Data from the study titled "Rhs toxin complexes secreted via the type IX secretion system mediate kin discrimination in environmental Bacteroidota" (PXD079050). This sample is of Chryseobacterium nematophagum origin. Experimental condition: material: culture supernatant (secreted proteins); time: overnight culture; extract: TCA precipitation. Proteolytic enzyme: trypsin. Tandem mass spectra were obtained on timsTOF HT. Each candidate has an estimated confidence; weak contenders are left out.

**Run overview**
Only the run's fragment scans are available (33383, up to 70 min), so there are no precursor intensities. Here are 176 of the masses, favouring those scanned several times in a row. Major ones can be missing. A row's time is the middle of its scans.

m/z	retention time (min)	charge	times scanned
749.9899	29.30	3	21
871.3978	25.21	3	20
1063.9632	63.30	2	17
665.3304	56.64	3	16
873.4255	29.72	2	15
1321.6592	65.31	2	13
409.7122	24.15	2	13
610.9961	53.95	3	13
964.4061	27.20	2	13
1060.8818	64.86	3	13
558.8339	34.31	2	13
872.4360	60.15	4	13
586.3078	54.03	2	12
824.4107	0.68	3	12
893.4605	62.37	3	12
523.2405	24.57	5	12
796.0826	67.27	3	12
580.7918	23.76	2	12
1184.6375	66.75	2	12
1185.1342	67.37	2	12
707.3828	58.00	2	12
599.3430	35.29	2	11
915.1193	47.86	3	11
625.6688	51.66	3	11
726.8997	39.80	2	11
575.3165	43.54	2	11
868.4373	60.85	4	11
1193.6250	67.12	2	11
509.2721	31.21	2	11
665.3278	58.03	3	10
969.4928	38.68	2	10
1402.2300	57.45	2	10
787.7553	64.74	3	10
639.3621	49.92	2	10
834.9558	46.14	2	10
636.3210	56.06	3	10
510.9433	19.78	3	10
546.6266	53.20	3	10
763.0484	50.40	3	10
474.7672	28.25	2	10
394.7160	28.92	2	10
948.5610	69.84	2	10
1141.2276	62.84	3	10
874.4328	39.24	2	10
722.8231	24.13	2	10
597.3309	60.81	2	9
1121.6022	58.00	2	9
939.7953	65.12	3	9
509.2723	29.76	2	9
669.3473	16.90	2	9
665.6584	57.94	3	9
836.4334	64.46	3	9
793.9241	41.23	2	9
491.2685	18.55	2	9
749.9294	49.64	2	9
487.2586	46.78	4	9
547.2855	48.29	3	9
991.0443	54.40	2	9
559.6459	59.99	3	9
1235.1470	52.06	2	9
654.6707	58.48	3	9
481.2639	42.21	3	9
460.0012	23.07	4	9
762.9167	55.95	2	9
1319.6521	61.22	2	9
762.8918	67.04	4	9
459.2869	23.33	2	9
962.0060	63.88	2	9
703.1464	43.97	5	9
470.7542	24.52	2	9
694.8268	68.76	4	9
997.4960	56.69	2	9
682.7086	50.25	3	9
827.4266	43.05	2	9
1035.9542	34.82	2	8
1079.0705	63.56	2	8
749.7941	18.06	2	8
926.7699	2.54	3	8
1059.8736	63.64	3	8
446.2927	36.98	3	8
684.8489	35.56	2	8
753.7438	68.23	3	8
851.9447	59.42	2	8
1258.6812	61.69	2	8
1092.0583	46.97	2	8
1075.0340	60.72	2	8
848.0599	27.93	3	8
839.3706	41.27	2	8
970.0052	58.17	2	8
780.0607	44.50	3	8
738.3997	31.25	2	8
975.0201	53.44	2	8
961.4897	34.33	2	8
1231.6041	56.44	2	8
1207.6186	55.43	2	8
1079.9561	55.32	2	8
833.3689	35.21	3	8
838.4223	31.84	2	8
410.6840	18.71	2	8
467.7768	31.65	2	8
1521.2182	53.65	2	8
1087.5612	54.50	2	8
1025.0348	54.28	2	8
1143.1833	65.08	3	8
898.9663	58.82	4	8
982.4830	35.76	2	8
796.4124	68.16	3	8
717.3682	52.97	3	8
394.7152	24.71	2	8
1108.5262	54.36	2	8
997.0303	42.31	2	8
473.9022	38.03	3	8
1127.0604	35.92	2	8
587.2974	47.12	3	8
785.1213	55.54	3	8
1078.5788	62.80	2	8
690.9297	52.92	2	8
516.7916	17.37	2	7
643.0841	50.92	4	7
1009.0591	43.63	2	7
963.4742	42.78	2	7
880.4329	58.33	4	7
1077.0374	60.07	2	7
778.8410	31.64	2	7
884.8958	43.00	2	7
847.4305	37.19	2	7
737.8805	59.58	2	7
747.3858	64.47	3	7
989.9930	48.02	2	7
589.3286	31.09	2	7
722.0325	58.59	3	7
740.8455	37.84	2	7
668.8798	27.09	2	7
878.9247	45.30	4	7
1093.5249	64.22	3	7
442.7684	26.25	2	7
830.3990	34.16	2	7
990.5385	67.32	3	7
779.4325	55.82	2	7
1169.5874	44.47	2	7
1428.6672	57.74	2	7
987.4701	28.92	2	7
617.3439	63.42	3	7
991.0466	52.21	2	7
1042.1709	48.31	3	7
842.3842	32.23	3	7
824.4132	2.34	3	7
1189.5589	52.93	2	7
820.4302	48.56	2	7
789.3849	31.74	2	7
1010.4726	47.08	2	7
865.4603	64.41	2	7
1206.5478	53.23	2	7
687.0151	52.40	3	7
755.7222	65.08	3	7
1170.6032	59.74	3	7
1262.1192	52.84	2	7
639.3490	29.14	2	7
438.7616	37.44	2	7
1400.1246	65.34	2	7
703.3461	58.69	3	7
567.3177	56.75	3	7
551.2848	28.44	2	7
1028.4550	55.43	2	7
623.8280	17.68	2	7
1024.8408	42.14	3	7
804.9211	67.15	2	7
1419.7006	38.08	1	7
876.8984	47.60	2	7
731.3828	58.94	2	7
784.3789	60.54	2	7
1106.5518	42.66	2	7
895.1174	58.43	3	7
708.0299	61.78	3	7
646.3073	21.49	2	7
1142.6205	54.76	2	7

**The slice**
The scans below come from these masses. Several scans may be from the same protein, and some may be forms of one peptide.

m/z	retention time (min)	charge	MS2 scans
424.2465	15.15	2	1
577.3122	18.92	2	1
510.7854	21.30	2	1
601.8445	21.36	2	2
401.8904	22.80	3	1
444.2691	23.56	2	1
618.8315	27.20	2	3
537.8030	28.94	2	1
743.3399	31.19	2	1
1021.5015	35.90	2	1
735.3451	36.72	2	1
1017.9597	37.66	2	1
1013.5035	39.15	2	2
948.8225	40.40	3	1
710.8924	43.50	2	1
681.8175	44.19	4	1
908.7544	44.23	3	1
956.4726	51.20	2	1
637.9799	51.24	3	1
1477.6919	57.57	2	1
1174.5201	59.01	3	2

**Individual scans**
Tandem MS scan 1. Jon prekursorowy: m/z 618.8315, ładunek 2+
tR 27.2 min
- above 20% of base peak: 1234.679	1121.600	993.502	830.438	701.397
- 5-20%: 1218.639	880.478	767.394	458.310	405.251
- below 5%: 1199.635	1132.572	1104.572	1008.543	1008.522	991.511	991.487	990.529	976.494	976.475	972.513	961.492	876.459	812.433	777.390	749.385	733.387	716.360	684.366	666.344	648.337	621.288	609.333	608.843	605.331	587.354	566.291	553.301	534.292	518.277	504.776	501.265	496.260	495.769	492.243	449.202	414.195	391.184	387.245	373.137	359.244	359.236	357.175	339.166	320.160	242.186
Suggested sequence: EVQLTFKDEK
Probability correct: 90%
Fragment ions: b3-H2O+ = 339.166, b3+ = 357.175, y3+ = 391.184, y8-H2O++ = 495.769, y8-NH3++ = 496.260, y4-H2O+ = 501.265, y8++ = 504.776, b5-H2O+ = 553.301, y5-H2O+ = 648.337, y5+ = 666.344, y6-H2O+ = 749.385, y6+ = 767.394, y7+ = 880.478, b8+ = 961.492, y8-H2O+ = 990.529, y8-NH3+ = 991.511, y8+ = 1008.543

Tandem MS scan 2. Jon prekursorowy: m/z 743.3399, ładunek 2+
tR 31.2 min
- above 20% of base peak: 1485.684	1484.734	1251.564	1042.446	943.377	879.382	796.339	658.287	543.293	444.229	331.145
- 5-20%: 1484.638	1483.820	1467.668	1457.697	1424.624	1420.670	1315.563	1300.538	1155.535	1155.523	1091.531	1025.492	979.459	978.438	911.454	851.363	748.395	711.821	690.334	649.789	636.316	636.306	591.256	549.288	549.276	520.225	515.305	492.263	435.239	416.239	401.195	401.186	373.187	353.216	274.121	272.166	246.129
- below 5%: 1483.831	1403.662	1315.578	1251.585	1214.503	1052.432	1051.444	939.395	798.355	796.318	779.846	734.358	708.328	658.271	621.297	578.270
Suggested sequence: AVC(+57.02)LVM(+15.99)C(+57.02)SGGYPR
Probability correct: 99%
Fragment ions: int C(+57.02)L-CO = 246.129, int C(+57.02)L = 274.121, b3+ = 331.145, y3+ = 435.239, b4+ = 444.229, y4+ = 492.263, a5+ = 515.305, int C(+57.02)LVM(+15.99) = 520.225, b5+ = 543.293, y5+ = 549.276, y10++ = 578.270, y6+ = 636.306, y11++ = 658.287, b6+ = 690.334, y7+ = 796.339, y8-CH4SO+ = 879.382, y8+ = 943.377, y9+ = 1042.446, b10+ = 1051.444, y10-CH4SO+ = 1091.531, y10+ = 1155.523, b11+ = 1214.503, y11-CH4SO+ = 1251.564, y11+ = 1315.563

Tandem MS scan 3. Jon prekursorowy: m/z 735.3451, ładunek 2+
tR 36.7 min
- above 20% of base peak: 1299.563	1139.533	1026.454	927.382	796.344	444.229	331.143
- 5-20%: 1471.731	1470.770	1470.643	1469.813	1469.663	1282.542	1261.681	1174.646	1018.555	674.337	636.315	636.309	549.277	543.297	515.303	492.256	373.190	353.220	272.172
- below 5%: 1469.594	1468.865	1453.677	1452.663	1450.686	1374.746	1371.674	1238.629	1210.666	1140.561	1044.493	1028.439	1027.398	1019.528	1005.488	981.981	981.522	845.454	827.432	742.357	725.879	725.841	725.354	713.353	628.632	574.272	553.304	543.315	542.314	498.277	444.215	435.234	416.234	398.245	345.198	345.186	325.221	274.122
Compared with scan 2, the neutral mass is about 15.99 Da lighter. The peaks in common include that scan's b3+, b4+, b5+, y3+, y4+, y5+, y6+ and y7+. Shifted by that mass: scan 2's b6+ to 674.337, y8+ to 927.382, y9+ to 1026.454, y10+ to 1139.533, y11+ to 1299.563.
Suggested sequence: AVC(+57.02)LVMC(+57.02)SGGYPR
Probability correct: 99%
Fragment ions: y2+ = 272.172, int C(+57.02)L = 274.122, b3+ = 331.143, int VC(+57.02)L = 373.190, a4+ = 416.234, y3+ = 435.234, b4+ = 444.229, y4+ = 492.256, a5+ = 515.303, b5+ = 543.297, y5+ = 549.277, y6+ = 636.309, b6+ = 674.337, y7+ = 796.344, y8+ = 927.382, y9+ = 1026.454, y10+ = 1139.533, y11-NH3+ = 1282.542, y11+ = 1299.563, precursor+ = 1469.663

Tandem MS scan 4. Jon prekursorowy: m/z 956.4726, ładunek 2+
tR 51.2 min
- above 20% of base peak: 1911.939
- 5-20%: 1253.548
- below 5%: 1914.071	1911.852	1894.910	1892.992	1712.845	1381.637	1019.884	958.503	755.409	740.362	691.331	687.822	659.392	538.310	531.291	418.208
Suggested sequence: AQFAIKPDWDSDMLFK
Probability correct: 90%
Fragment ions: b4+ = 418.208, b5+ = 531.291, y4+ = 538.310, b6+ = 659.392, b12++ = 687.822, y11++ = 691.331, y6+ = 740.362, y10+ = 1253.548, y11+ = 1381.637, y14+ = 1712.845, precursor+ = 1911.939

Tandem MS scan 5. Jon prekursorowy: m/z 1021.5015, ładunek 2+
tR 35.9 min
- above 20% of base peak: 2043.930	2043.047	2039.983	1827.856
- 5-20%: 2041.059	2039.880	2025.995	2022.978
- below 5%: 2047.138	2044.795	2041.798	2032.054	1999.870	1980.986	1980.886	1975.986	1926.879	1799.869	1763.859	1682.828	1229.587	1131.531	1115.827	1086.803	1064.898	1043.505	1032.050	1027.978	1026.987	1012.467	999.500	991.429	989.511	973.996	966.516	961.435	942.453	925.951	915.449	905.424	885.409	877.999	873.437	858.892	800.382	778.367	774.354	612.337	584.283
Suggested sequence: TLPSVNSNTELSSQYM(+15.99)VR
Probability correct: 90%
Fragment ions: y4+ = 584.283, b6+ = 612.337, y16-H2O++ = 905.424, y8+ = 999.500, b10+ = 1043.505, y10+ = 1229.587, y16-CH4SO+ = 1763.859, y16+ = 1827.856

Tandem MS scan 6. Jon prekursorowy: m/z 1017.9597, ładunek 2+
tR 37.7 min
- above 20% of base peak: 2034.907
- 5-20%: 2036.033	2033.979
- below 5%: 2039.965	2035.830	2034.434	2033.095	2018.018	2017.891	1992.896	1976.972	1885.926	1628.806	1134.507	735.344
Suggested sequence: VYEDASHVHFDYSFYR
Probability correct: 60%
Fragment ions: y5+ = 735.344, y8+ = 1134.507, precursor+ = 2034.907

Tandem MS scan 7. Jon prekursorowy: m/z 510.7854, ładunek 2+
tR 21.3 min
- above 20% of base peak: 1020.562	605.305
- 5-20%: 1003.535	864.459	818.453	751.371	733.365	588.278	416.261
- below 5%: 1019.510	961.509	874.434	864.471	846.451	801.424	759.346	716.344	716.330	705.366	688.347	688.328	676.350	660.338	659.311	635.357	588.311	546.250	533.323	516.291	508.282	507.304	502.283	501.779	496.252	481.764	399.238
Suggested sequence: RIYGDAGIR
Probability correct: 99%
Fragment ions: y4-NH3+ = 399.238, y4+ = 416.261, precursor-H2O++ = 501.779, b5-NH3+ = 588.278, y6+ = 588.311, b5+ = 605.305, b6-NH3+ = 659.311, b6+ = 676.350, a7+ = 705.366, b7-NH3+ = 716.330, b7+ = 733.365, y7+ = 751.371, a8+ = 818.453, b8+ = 846.451, y8+ = 864.459, precursor+ = 1020.562

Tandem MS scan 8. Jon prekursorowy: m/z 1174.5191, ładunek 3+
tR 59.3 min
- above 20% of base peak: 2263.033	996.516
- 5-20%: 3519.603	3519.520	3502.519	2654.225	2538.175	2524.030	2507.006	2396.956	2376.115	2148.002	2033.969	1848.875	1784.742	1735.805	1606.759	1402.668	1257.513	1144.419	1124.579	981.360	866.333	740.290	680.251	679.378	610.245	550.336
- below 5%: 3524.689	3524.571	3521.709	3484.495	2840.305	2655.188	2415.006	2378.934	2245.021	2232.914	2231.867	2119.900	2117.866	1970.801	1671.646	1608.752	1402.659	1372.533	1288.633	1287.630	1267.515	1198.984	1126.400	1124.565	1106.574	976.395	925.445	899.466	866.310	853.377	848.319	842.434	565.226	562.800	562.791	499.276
Suggested sequence: no confident match
A peptide near this m/z would explain some peaks: ESFSNDWDYIDNGQIEGFDYQPGYEYVLR, 3+, precursor 1173.85. Ions: y4+ = 550.336, b5+ = 565.226, y5+ = 679.378, b6+ = 680.251, b7+ = 866.333, y7+ = 899.466, b8+ = 981.360, y8+ = 996.516, y9+ = 1124.579, b9+ = 1144.419, b10+ = 1257.513, y10+ = 1287.630, b11+ = 1372.533, y11+ = 1402.668, y13+ = 1606.759, b14+ = 1671.646, y14+ = 1735.805, b15+ = 1784.742, y15+ = 1848.875, b17+ = 1970.801, y17+ = 2033.969, b18+ = 2117.866, y18+ = 2148.002, y19+ = 2263.033, y20+ = 2376.115, b21+ = 2524.030

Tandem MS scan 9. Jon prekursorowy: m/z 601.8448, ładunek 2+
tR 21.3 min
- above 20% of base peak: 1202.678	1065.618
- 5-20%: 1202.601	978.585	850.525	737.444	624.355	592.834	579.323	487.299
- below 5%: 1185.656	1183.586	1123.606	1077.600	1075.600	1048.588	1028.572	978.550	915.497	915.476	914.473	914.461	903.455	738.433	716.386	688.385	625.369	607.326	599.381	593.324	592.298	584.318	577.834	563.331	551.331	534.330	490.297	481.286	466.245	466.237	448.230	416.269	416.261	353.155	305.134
Suggested sequence: HSQLLHAGAIR
Probability correct: 99%
Fragment ions: b3+ = 353.155, y4+ = 416.261, b4-H2O+ = 448.230, b4+ = 466.237, y9-NH3++ = 481.286, y5+ = 487.299, a5+ = 551.331, b5+ = 579.323, precursor-H2O++ = 592.834, precursor-NH3++ = 593.324, y6-NH3+ = 607.326, y6+ = 624.355, a6+ = 688.385, b6+ = 716.386, y7+ = 737.444, y8+ = 850.525, b9+ = 915.476, y9+ = 978.585, b10+ = 1028.572, y10-NH3+ = 1048.588, y10+ = 1065.618, precursor+ = 1202.678

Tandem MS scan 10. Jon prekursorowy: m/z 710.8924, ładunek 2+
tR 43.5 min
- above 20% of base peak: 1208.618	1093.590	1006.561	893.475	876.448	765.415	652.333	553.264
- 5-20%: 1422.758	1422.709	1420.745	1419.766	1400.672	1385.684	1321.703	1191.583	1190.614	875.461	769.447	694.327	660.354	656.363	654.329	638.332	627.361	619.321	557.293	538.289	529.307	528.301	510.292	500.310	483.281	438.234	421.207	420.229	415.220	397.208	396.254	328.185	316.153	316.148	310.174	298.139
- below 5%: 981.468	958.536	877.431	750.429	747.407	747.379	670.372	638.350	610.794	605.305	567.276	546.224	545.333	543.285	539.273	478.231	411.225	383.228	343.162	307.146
Suggested sequence: VLDSLQLVDQYK
Probability correct: 99%
Fragment ions: int LDS-H2O = 298.139, y2+ = 310.174, int LDS = 316.153, b3+ = 328.185, int VDQ = 343.162, b4-H2O+ = 397.208, b4+ = 415.220, y3-NH3+ = 421.207, y3+ = 438.234, a5+ = 500.310, b5-H2O+ = 510.292, b5+ = 528.301, y9-H2O++ = 538.289, y4+ = 553.264, b6-H2O+ = 638.350, y5+ = 652.333, b6+ = 656.363, y6-H2O+ = 747.407, y6+ = 765.415, b7+ = 769.447, y7-H2O+ = 875.461, y7-NH3+ = 876.448, y7+ = 893.475, y8+ = 1006.561, y9+ = 1093.590, y10-H2O+ = 1190.614, y10-NH3+ = 1191.583, y10+ = 1208.618, y11+ = 1321.703

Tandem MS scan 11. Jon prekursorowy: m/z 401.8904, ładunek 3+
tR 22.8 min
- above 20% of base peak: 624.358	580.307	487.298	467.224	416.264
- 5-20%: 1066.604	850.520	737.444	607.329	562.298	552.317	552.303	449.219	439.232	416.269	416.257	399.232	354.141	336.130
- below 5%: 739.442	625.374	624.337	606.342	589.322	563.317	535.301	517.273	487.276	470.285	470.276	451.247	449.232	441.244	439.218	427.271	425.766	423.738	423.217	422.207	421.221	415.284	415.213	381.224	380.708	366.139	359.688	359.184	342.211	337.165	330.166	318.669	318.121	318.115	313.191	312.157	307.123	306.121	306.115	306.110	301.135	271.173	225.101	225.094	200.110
Relative to scan 9, this peptide measures about 0.97 Da heavier. Shared peaks include scan 9's y4+, y5+, y6+, y7+ and y8+. Moved by the same mass: that scan's b5+ to 580.307, y10+ to 1066.604.
Suggested sequence: HSQ(+0.98)LLHAGAIR
Probability correct: 99%
Fragment ions: b2+ = 225.101, y2-NH3+ = 271.173, int SQ(+0.98)L-H2O = 312.157, int SQ(+0.98)L = 330.166, b3-H2O+ = 336.130, y3-NH3+ = 342.211, b3+ = 354.141, b6++ = 359.184, y4-NH3+ = 399.232, y4+ = 416.264, b8++ = 423.217, y8++ = 425.766, a4+ = 439.232, b4-H2O+ = 449.219, b4+ = 467.224, y5-NH3+ = 470.276, y5+ = 487.298, a5+ = 552.317, b5-H2O+ = 562.298, b5+ = 580.307, y6-NH3+ = 607.329, y6+ = 624.358, y7+ = 737.444, y8+ = 850.520, y10+ = 1066.604

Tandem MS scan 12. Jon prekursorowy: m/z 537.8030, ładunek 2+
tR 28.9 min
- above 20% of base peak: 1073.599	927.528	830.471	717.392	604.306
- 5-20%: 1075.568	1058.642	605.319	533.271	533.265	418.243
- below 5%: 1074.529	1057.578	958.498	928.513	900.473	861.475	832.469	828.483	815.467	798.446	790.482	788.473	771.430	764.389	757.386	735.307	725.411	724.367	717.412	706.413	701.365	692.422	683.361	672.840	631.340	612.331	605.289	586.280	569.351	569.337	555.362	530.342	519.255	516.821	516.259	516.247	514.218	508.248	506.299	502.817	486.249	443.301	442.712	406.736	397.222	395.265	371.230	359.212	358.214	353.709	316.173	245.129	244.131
Suggested sequence: FPIIADKDR
Probability correct: 99%
Fragment ions: int DK = 244.131, b2+ = 245.129, b3+ = 358.214, int PIIA = 395.265, y7-H2O++ = 406.736, y3+ = 418.243, y4-NH3+ = 516.247, y4+ = 533.265, y5+ = 604.306, y6+ = 717.392, y7+ = 830.471, y8+ = 927.528

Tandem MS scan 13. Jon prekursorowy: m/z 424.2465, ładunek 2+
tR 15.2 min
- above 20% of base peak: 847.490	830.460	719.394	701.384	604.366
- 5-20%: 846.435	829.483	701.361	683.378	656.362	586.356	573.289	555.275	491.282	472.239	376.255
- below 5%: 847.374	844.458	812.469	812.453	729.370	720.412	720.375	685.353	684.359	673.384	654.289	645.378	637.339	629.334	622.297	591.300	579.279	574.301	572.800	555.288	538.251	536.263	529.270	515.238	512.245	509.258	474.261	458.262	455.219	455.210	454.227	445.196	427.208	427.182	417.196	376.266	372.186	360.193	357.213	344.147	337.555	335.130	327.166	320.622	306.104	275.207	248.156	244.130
Suggested sequence: DKIDTKK
Probability correct: 98%
Fragment ions: b2+ = 244.130, y2+ = 275.207, b3+ = 357.213, y3+ = 376.255, b4-H2O+ = 454.227, b4-NH3+ = 455.210, int KIDT = 458.262, b4+ = 472.239, y4-NH3+ = 474.261, y4+ = 491.282, b5-H2O+ = 555.275, b5+ = 573.289, y5-H2O+ = 586.356, y5+ = 604.366, a6+ = 673.384, b6-H2O+ = 683.378, b6-NH3+ = 684.359, b6+ = 701.384, precursor+ = 847.490

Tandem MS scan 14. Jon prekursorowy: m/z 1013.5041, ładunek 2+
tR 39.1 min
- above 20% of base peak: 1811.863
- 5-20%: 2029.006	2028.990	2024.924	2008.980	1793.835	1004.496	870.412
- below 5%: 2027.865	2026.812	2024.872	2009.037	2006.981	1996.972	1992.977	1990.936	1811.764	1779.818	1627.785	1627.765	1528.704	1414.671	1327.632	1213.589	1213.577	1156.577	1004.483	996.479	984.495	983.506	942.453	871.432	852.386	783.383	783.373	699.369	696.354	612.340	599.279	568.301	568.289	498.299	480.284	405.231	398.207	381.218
Compared with scan 5, the neutral mass is about 15.99 Da lighter. Recurring here: scan 5's b6+. Shifted by that mass: scan 5's y4+ to 568.289, y8+ to 983.506, y10+ to 1213.589, y16+ to 1811.863.
Suggested sequence: TLPSVNSNTELSSQYMVR
Probability correct: 99%
Fragment ions: b4-H2O+ = 381.218, int PSVN = 398.207, y3+ = 405.231, b5-H2O+ = 480.284, b5+ = 498.299, y4+ = 568.289, int PSVNSN = 599.279, b6+ = 612.340, y5+ = 696.354, b7+ = 699.369, y6+ = 783.383, y7-H2O+ = 852.386, y7+ = 870.412, y8+ = 983.506, precursor-H2O++ = 1004.496, b11+ = 1156.577, y10+ = 1213.589, y11+ = 1327.632, y12+ = 1414.671, y13+ = 1528.704, y14+ = 1627.765, y16-H2O+ = 1793.835, y16+ = 1811.863

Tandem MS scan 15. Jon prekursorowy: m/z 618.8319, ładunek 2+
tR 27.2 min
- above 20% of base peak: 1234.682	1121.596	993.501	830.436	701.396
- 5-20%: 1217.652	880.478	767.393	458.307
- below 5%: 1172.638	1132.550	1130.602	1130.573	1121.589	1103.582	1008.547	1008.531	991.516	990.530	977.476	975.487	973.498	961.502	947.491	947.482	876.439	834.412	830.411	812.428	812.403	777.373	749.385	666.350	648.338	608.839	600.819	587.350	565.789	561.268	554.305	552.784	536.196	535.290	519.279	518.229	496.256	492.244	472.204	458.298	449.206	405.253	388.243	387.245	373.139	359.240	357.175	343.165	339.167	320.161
The same precursor as scan 1 and at about the same time. Shared peaks include scan 1's b3+, b8+, y5+, y6+, y7+ and y8+.
Suggested sequence: EVQLTFKDEK
Probability correct: 90%
Fragment ions: b3-H2O+ = 339.167, b3+ = 357.175, y8-NH3++ = 496.256, y4+ = 519.279, y9++ = 554.305, y5-H2O+ = 648.338, y5+ = 666.350, y6-H2O+ = 749.385, y6+ = 767.393, y7+ = 880.478, b8+ = 961.502, y8-H2O+ = 990.530, y8-NH3+ = 991.516, y8+ = 1008.531

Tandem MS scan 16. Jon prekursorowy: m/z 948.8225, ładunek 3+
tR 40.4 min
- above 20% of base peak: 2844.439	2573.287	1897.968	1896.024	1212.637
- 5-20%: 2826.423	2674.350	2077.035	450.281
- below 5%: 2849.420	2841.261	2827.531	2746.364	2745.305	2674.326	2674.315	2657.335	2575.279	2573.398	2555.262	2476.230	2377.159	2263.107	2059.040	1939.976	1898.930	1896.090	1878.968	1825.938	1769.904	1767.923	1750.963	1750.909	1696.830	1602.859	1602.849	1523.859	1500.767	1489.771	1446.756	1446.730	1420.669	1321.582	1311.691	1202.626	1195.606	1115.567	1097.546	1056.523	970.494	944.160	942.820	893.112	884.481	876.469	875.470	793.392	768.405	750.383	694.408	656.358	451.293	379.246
Suggested sequence: VATPVNWHDGEDVIVPPAVSTEEARR
Probability correct: 99%
Fragment ions: y12++ = 656.358, b7-H2O+ = 750.383, b7+ = 768.405, y16-H2O++ = 875.470, y16++ = 884.481, precursor-H2O+++ = 942.820, y18++ = 970.494, y10+ = 1115.567, y11-NH3+ = 1195.606, y11+ = 1212.637, y12+ = 1311.691, b12+ = 1321.582, b13+ = 1420.669, y14+ = 1523.859, y16-NH3+ = 1750.909, y16+ = 1767.923, b18+ = 1897.968, y18+ = 1939.976, y19-H2O+ = 2059.040, y19+ = 2077.035, y20+ = 2263.107, y21+ = 2377.159, y22+ = 2476.230, y23-H2O+ = 2555.262, y23+ = 2573.287, y24-NH3+ = 2657.335, y24+ = 2674.326, precursor+ = 2844.439
Another precursor seems to contribute: KHLAPFPPSSPC(+57.02)VALFK, 2+, precursor 948.52. Ions: b3+ = 379.246, b4+ = 450.281, b6+ = 694.408, y11+ = 1202.626, y13+ = 1446.756, b14+ = 1489.771, b15+ = 1602.849

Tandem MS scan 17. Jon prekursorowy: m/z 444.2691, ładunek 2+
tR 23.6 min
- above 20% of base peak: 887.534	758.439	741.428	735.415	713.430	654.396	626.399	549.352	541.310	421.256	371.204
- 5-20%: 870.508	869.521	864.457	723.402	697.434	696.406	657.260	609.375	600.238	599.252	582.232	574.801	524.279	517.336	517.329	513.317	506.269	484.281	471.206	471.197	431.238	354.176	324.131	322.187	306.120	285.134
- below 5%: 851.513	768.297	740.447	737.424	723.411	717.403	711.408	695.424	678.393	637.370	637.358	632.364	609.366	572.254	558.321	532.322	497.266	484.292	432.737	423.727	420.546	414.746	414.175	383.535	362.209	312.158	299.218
Suggested sequence: RVDIGLSK
Probability correct: 99%
Fragment ions: b3-NH3+ = 354.176, b7-H2O++ = 362.209, b3+ = 371.204, b4+ = 484.292, a5+ = 513.317, y5+ = 517.336, b5-NH3+ = 524.279, b5+ = 541.310, a6+ = 626.399, y6+ = 632.364, b6-NH3+ = 637.370, b6+ = 654.396, a7+ = 713.430, b7-H2O+ = 723.411, b7+ = 741.428, precursor+ = 887.534

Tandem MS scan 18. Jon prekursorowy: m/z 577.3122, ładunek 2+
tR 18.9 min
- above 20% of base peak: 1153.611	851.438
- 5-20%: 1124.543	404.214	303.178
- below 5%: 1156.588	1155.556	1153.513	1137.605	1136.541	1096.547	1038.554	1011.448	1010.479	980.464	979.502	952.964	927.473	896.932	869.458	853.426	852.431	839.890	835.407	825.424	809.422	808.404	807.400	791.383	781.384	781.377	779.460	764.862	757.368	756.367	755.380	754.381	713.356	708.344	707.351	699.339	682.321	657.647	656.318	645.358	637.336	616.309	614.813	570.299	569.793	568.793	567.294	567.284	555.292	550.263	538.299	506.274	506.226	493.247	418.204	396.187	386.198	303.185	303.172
Suggested sequence: GNIPRPTDQR
Probability correct: 99%
Fragment ions: y2+ = 303.178, y3+ = 418.204, precursor-NH3++ = 568.793, y5+ = 616.309, y6-NH3+ = 755.380, b8+ = 851.438, y7-NH3+ = 852.431, y7+ = 869.458, b9+ = 979.502, precursor+ = 1153.611

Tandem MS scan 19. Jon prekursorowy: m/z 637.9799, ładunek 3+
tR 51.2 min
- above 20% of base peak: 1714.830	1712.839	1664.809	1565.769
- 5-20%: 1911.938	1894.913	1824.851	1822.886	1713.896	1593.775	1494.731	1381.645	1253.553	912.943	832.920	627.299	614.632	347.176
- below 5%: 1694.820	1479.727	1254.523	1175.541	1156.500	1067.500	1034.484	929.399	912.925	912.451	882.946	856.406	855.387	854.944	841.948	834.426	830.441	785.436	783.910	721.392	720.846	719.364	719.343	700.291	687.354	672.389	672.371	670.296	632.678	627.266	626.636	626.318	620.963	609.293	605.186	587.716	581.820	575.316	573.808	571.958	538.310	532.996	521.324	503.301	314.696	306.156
Same neutral mass as scan 4, at another charge and at about the same time. The peaks in common include that scan's y4+, y10+, y11+ and y14+.
Suggested sequence: AQFAIKPDWDSDMLFK
Probability correct: 99%
Fragment ions: b3+ = 347.176, y4+ = 538.310, y7+ = 855.387, y9+ = 1156.500, y10+ = 1253.553, y11+ = 1381.645, y12+ = 1494.731, y13+ = 1565.769, y14-H2O+ = 1694.820, y14+ = 1712.839, y15-H2O+ = 1822.886, precursor+ = 1911.938

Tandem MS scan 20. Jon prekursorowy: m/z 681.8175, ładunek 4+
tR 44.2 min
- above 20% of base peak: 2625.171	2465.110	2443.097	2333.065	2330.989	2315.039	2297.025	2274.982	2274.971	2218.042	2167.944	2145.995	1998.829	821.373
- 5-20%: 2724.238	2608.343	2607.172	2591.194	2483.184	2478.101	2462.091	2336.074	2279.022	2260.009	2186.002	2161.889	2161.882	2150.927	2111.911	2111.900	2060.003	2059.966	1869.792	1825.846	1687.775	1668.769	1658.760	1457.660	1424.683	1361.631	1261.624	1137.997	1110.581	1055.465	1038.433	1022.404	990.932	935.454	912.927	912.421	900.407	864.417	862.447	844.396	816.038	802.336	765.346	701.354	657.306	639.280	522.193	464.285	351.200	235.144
Suggested sequence: VYEDASHVHFDYSFYREDIGKF
Probability correct: 99%
Fragment ions: a2+ = 235.144, y3+ = 351.200, y4+ = 464.285, b7+ = 802.336, y20+++ = 821.373, y14++ = 912.421, y14++ isotope = 912.927, y10+ = 1261.624, y11+ = 1424.683, y13-H2O+ = 1668.769, y16+ = 2059.966, y18+ = 2218.042, y19-H2O+ = 2315.039, y19+ = 2333.065, y20+ = 2462.091, y21-H2O+ = 2607.172, y21+ = 2625.171, precursor+ = 2724.238

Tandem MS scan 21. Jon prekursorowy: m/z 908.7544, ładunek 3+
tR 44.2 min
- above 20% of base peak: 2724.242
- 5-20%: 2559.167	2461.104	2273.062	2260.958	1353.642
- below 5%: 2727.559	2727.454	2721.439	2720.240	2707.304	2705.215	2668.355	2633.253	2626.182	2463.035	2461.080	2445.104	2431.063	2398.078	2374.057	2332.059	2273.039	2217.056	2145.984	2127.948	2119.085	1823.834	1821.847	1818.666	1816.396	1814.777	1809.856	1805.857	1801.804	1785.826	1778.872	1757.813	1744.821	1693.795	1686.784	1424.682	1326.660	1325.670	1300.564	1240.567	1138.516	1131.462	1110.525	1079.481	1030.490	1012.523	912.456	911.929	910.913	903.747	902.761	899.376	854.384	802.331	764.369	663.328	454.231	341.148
Suggested sequence: VYEDASHVHFDYSFYREDIGKF
Probability correct: 90%
Fragment ions: b7+ = 802.331, precursor-H2O+++ = 902.761, y16++ = 1030.490, b11+ = 1300.564, y11+ = 1424.682, y13+ = 1686.784, y14+ = 1823.834, b17-H2O+ = 2127.948, b18+ = 2260.958, b19+ = 2374.057, b20+ = 2431.063, y20-NH3+ = 2445.104, b21+ = 2559.167, precursor+ = 2724.242

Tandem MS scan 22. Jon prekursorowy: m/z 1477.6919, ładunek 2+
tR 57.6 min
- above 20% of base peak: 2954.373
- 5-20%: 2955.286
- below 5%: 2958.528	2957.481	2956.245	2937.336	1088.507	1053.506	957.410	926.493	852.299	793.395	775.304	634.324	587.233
Suggested sequence: NSQQEGMSIINPDMVSAVNFSAGGFEPK
Probability correct: 60%
Fragment ions: b5+ = 587.233, y6+ = 634.324, b7+ = 775.304, b9-H2O+ = 957.410, y10+ = 1053.506, b10+ = 1088.507, precursor+ = 2954.373

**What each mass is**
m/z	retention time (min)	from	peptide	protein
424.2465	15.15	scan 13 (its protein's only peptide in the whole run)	DKIDTKK	gldK (rests on one peptide)
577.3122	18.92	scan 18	GNIPRPTDQR	TonB-dependent receptor (A0A3M7TKK6)
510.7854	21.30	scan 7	RIYGDAGIR	purD
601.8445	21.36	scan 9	HSQLLHAGAIR	purD
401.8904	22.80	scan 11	HSQ(+0.98)LLHAGAIR	purD
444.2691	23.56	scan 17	RVDIGLSK	TonB-dependent receptor (A0A3M7TKK6)
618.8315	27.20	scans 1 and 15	EVQLTFKDEK	purD
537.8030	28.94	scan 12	FPIIADKDR	Peroxiredoxin (A0A3M7L7N2)
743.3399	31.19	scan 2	AVC(+57.02)LVM(+15.99)C(+57.02)SGGYPR	purD
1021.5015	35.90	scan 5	TLPSVNSNTELSSQYM(+15.99)VR	TonB-dependent receptor (A0A3M7TKK6)
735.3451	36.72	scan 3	AVC(+57.02)LVMC(+57.02)SGGYPR	purD
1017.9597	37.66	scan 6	VYEDASHVHFDYSFYR (uncertain)	purD, if the peptide is right
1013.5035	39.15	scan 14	TLPSVNSNTELSSQYMVR	TonB-dependent receptor (A0A3M7TKK6)
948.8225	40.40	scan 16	VATPVNWHDGEDVIVPPAVSTEEARR	Peroxiredoxin (A0A3M7L7N2)
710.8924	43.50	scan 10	VLDSLQLVDQYK	Peroxiredoxin (A0A3M7L7N2)
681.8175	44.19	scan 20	VYEDASHVHFDYSFYREDIGKF	purD
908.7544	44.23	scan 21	VYEDASHVHFDYSFYREDIGKF	purD
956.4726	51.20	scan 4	AQFAIKPDWDSDMLFK	TonB-dependent receptor (A0A3M7TKK6)
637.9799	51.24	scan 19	AQFAIKPDWDSDMLFK	TonB-dependent receptor (A0A3M7TKK6)
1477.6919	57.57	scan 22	NSQQEGMSIINPDMVSAVNFSAGGFEPK (uncertain)	TonB-dependent receptor (A0A3M7TKK6), if the peptide is right
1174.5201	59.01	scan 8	not assigned	-

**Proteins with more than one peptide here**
- Scans 1, 2, 3, 7, 9, 11, 15, 20 and 21: 5 peptides of Phosphoribosylamine--glycine ligase (purD, A0A3M7LCL0). These scans cover residues 171-179, 314-336, 352-362 and 391-412 of its 412 residues. Scan 6 may belong here too.
- Scans 4, 5, 14, 17, 18 and 19: 4 peptides of TonB-dependent receptor (D1631_11300, A0A3M7TKK6). These scans cover residues 74-91, 460-475, 594-603 and 654-661 of its 731 residues. Scan 22 may belong here too.
- Scans 10, 12 and 16: 3 peptides of Peroxiredoxin (D1632_16730, A0A3M7L7N2). These scans cover residues 94-102 and 153-190 of its 211 residues.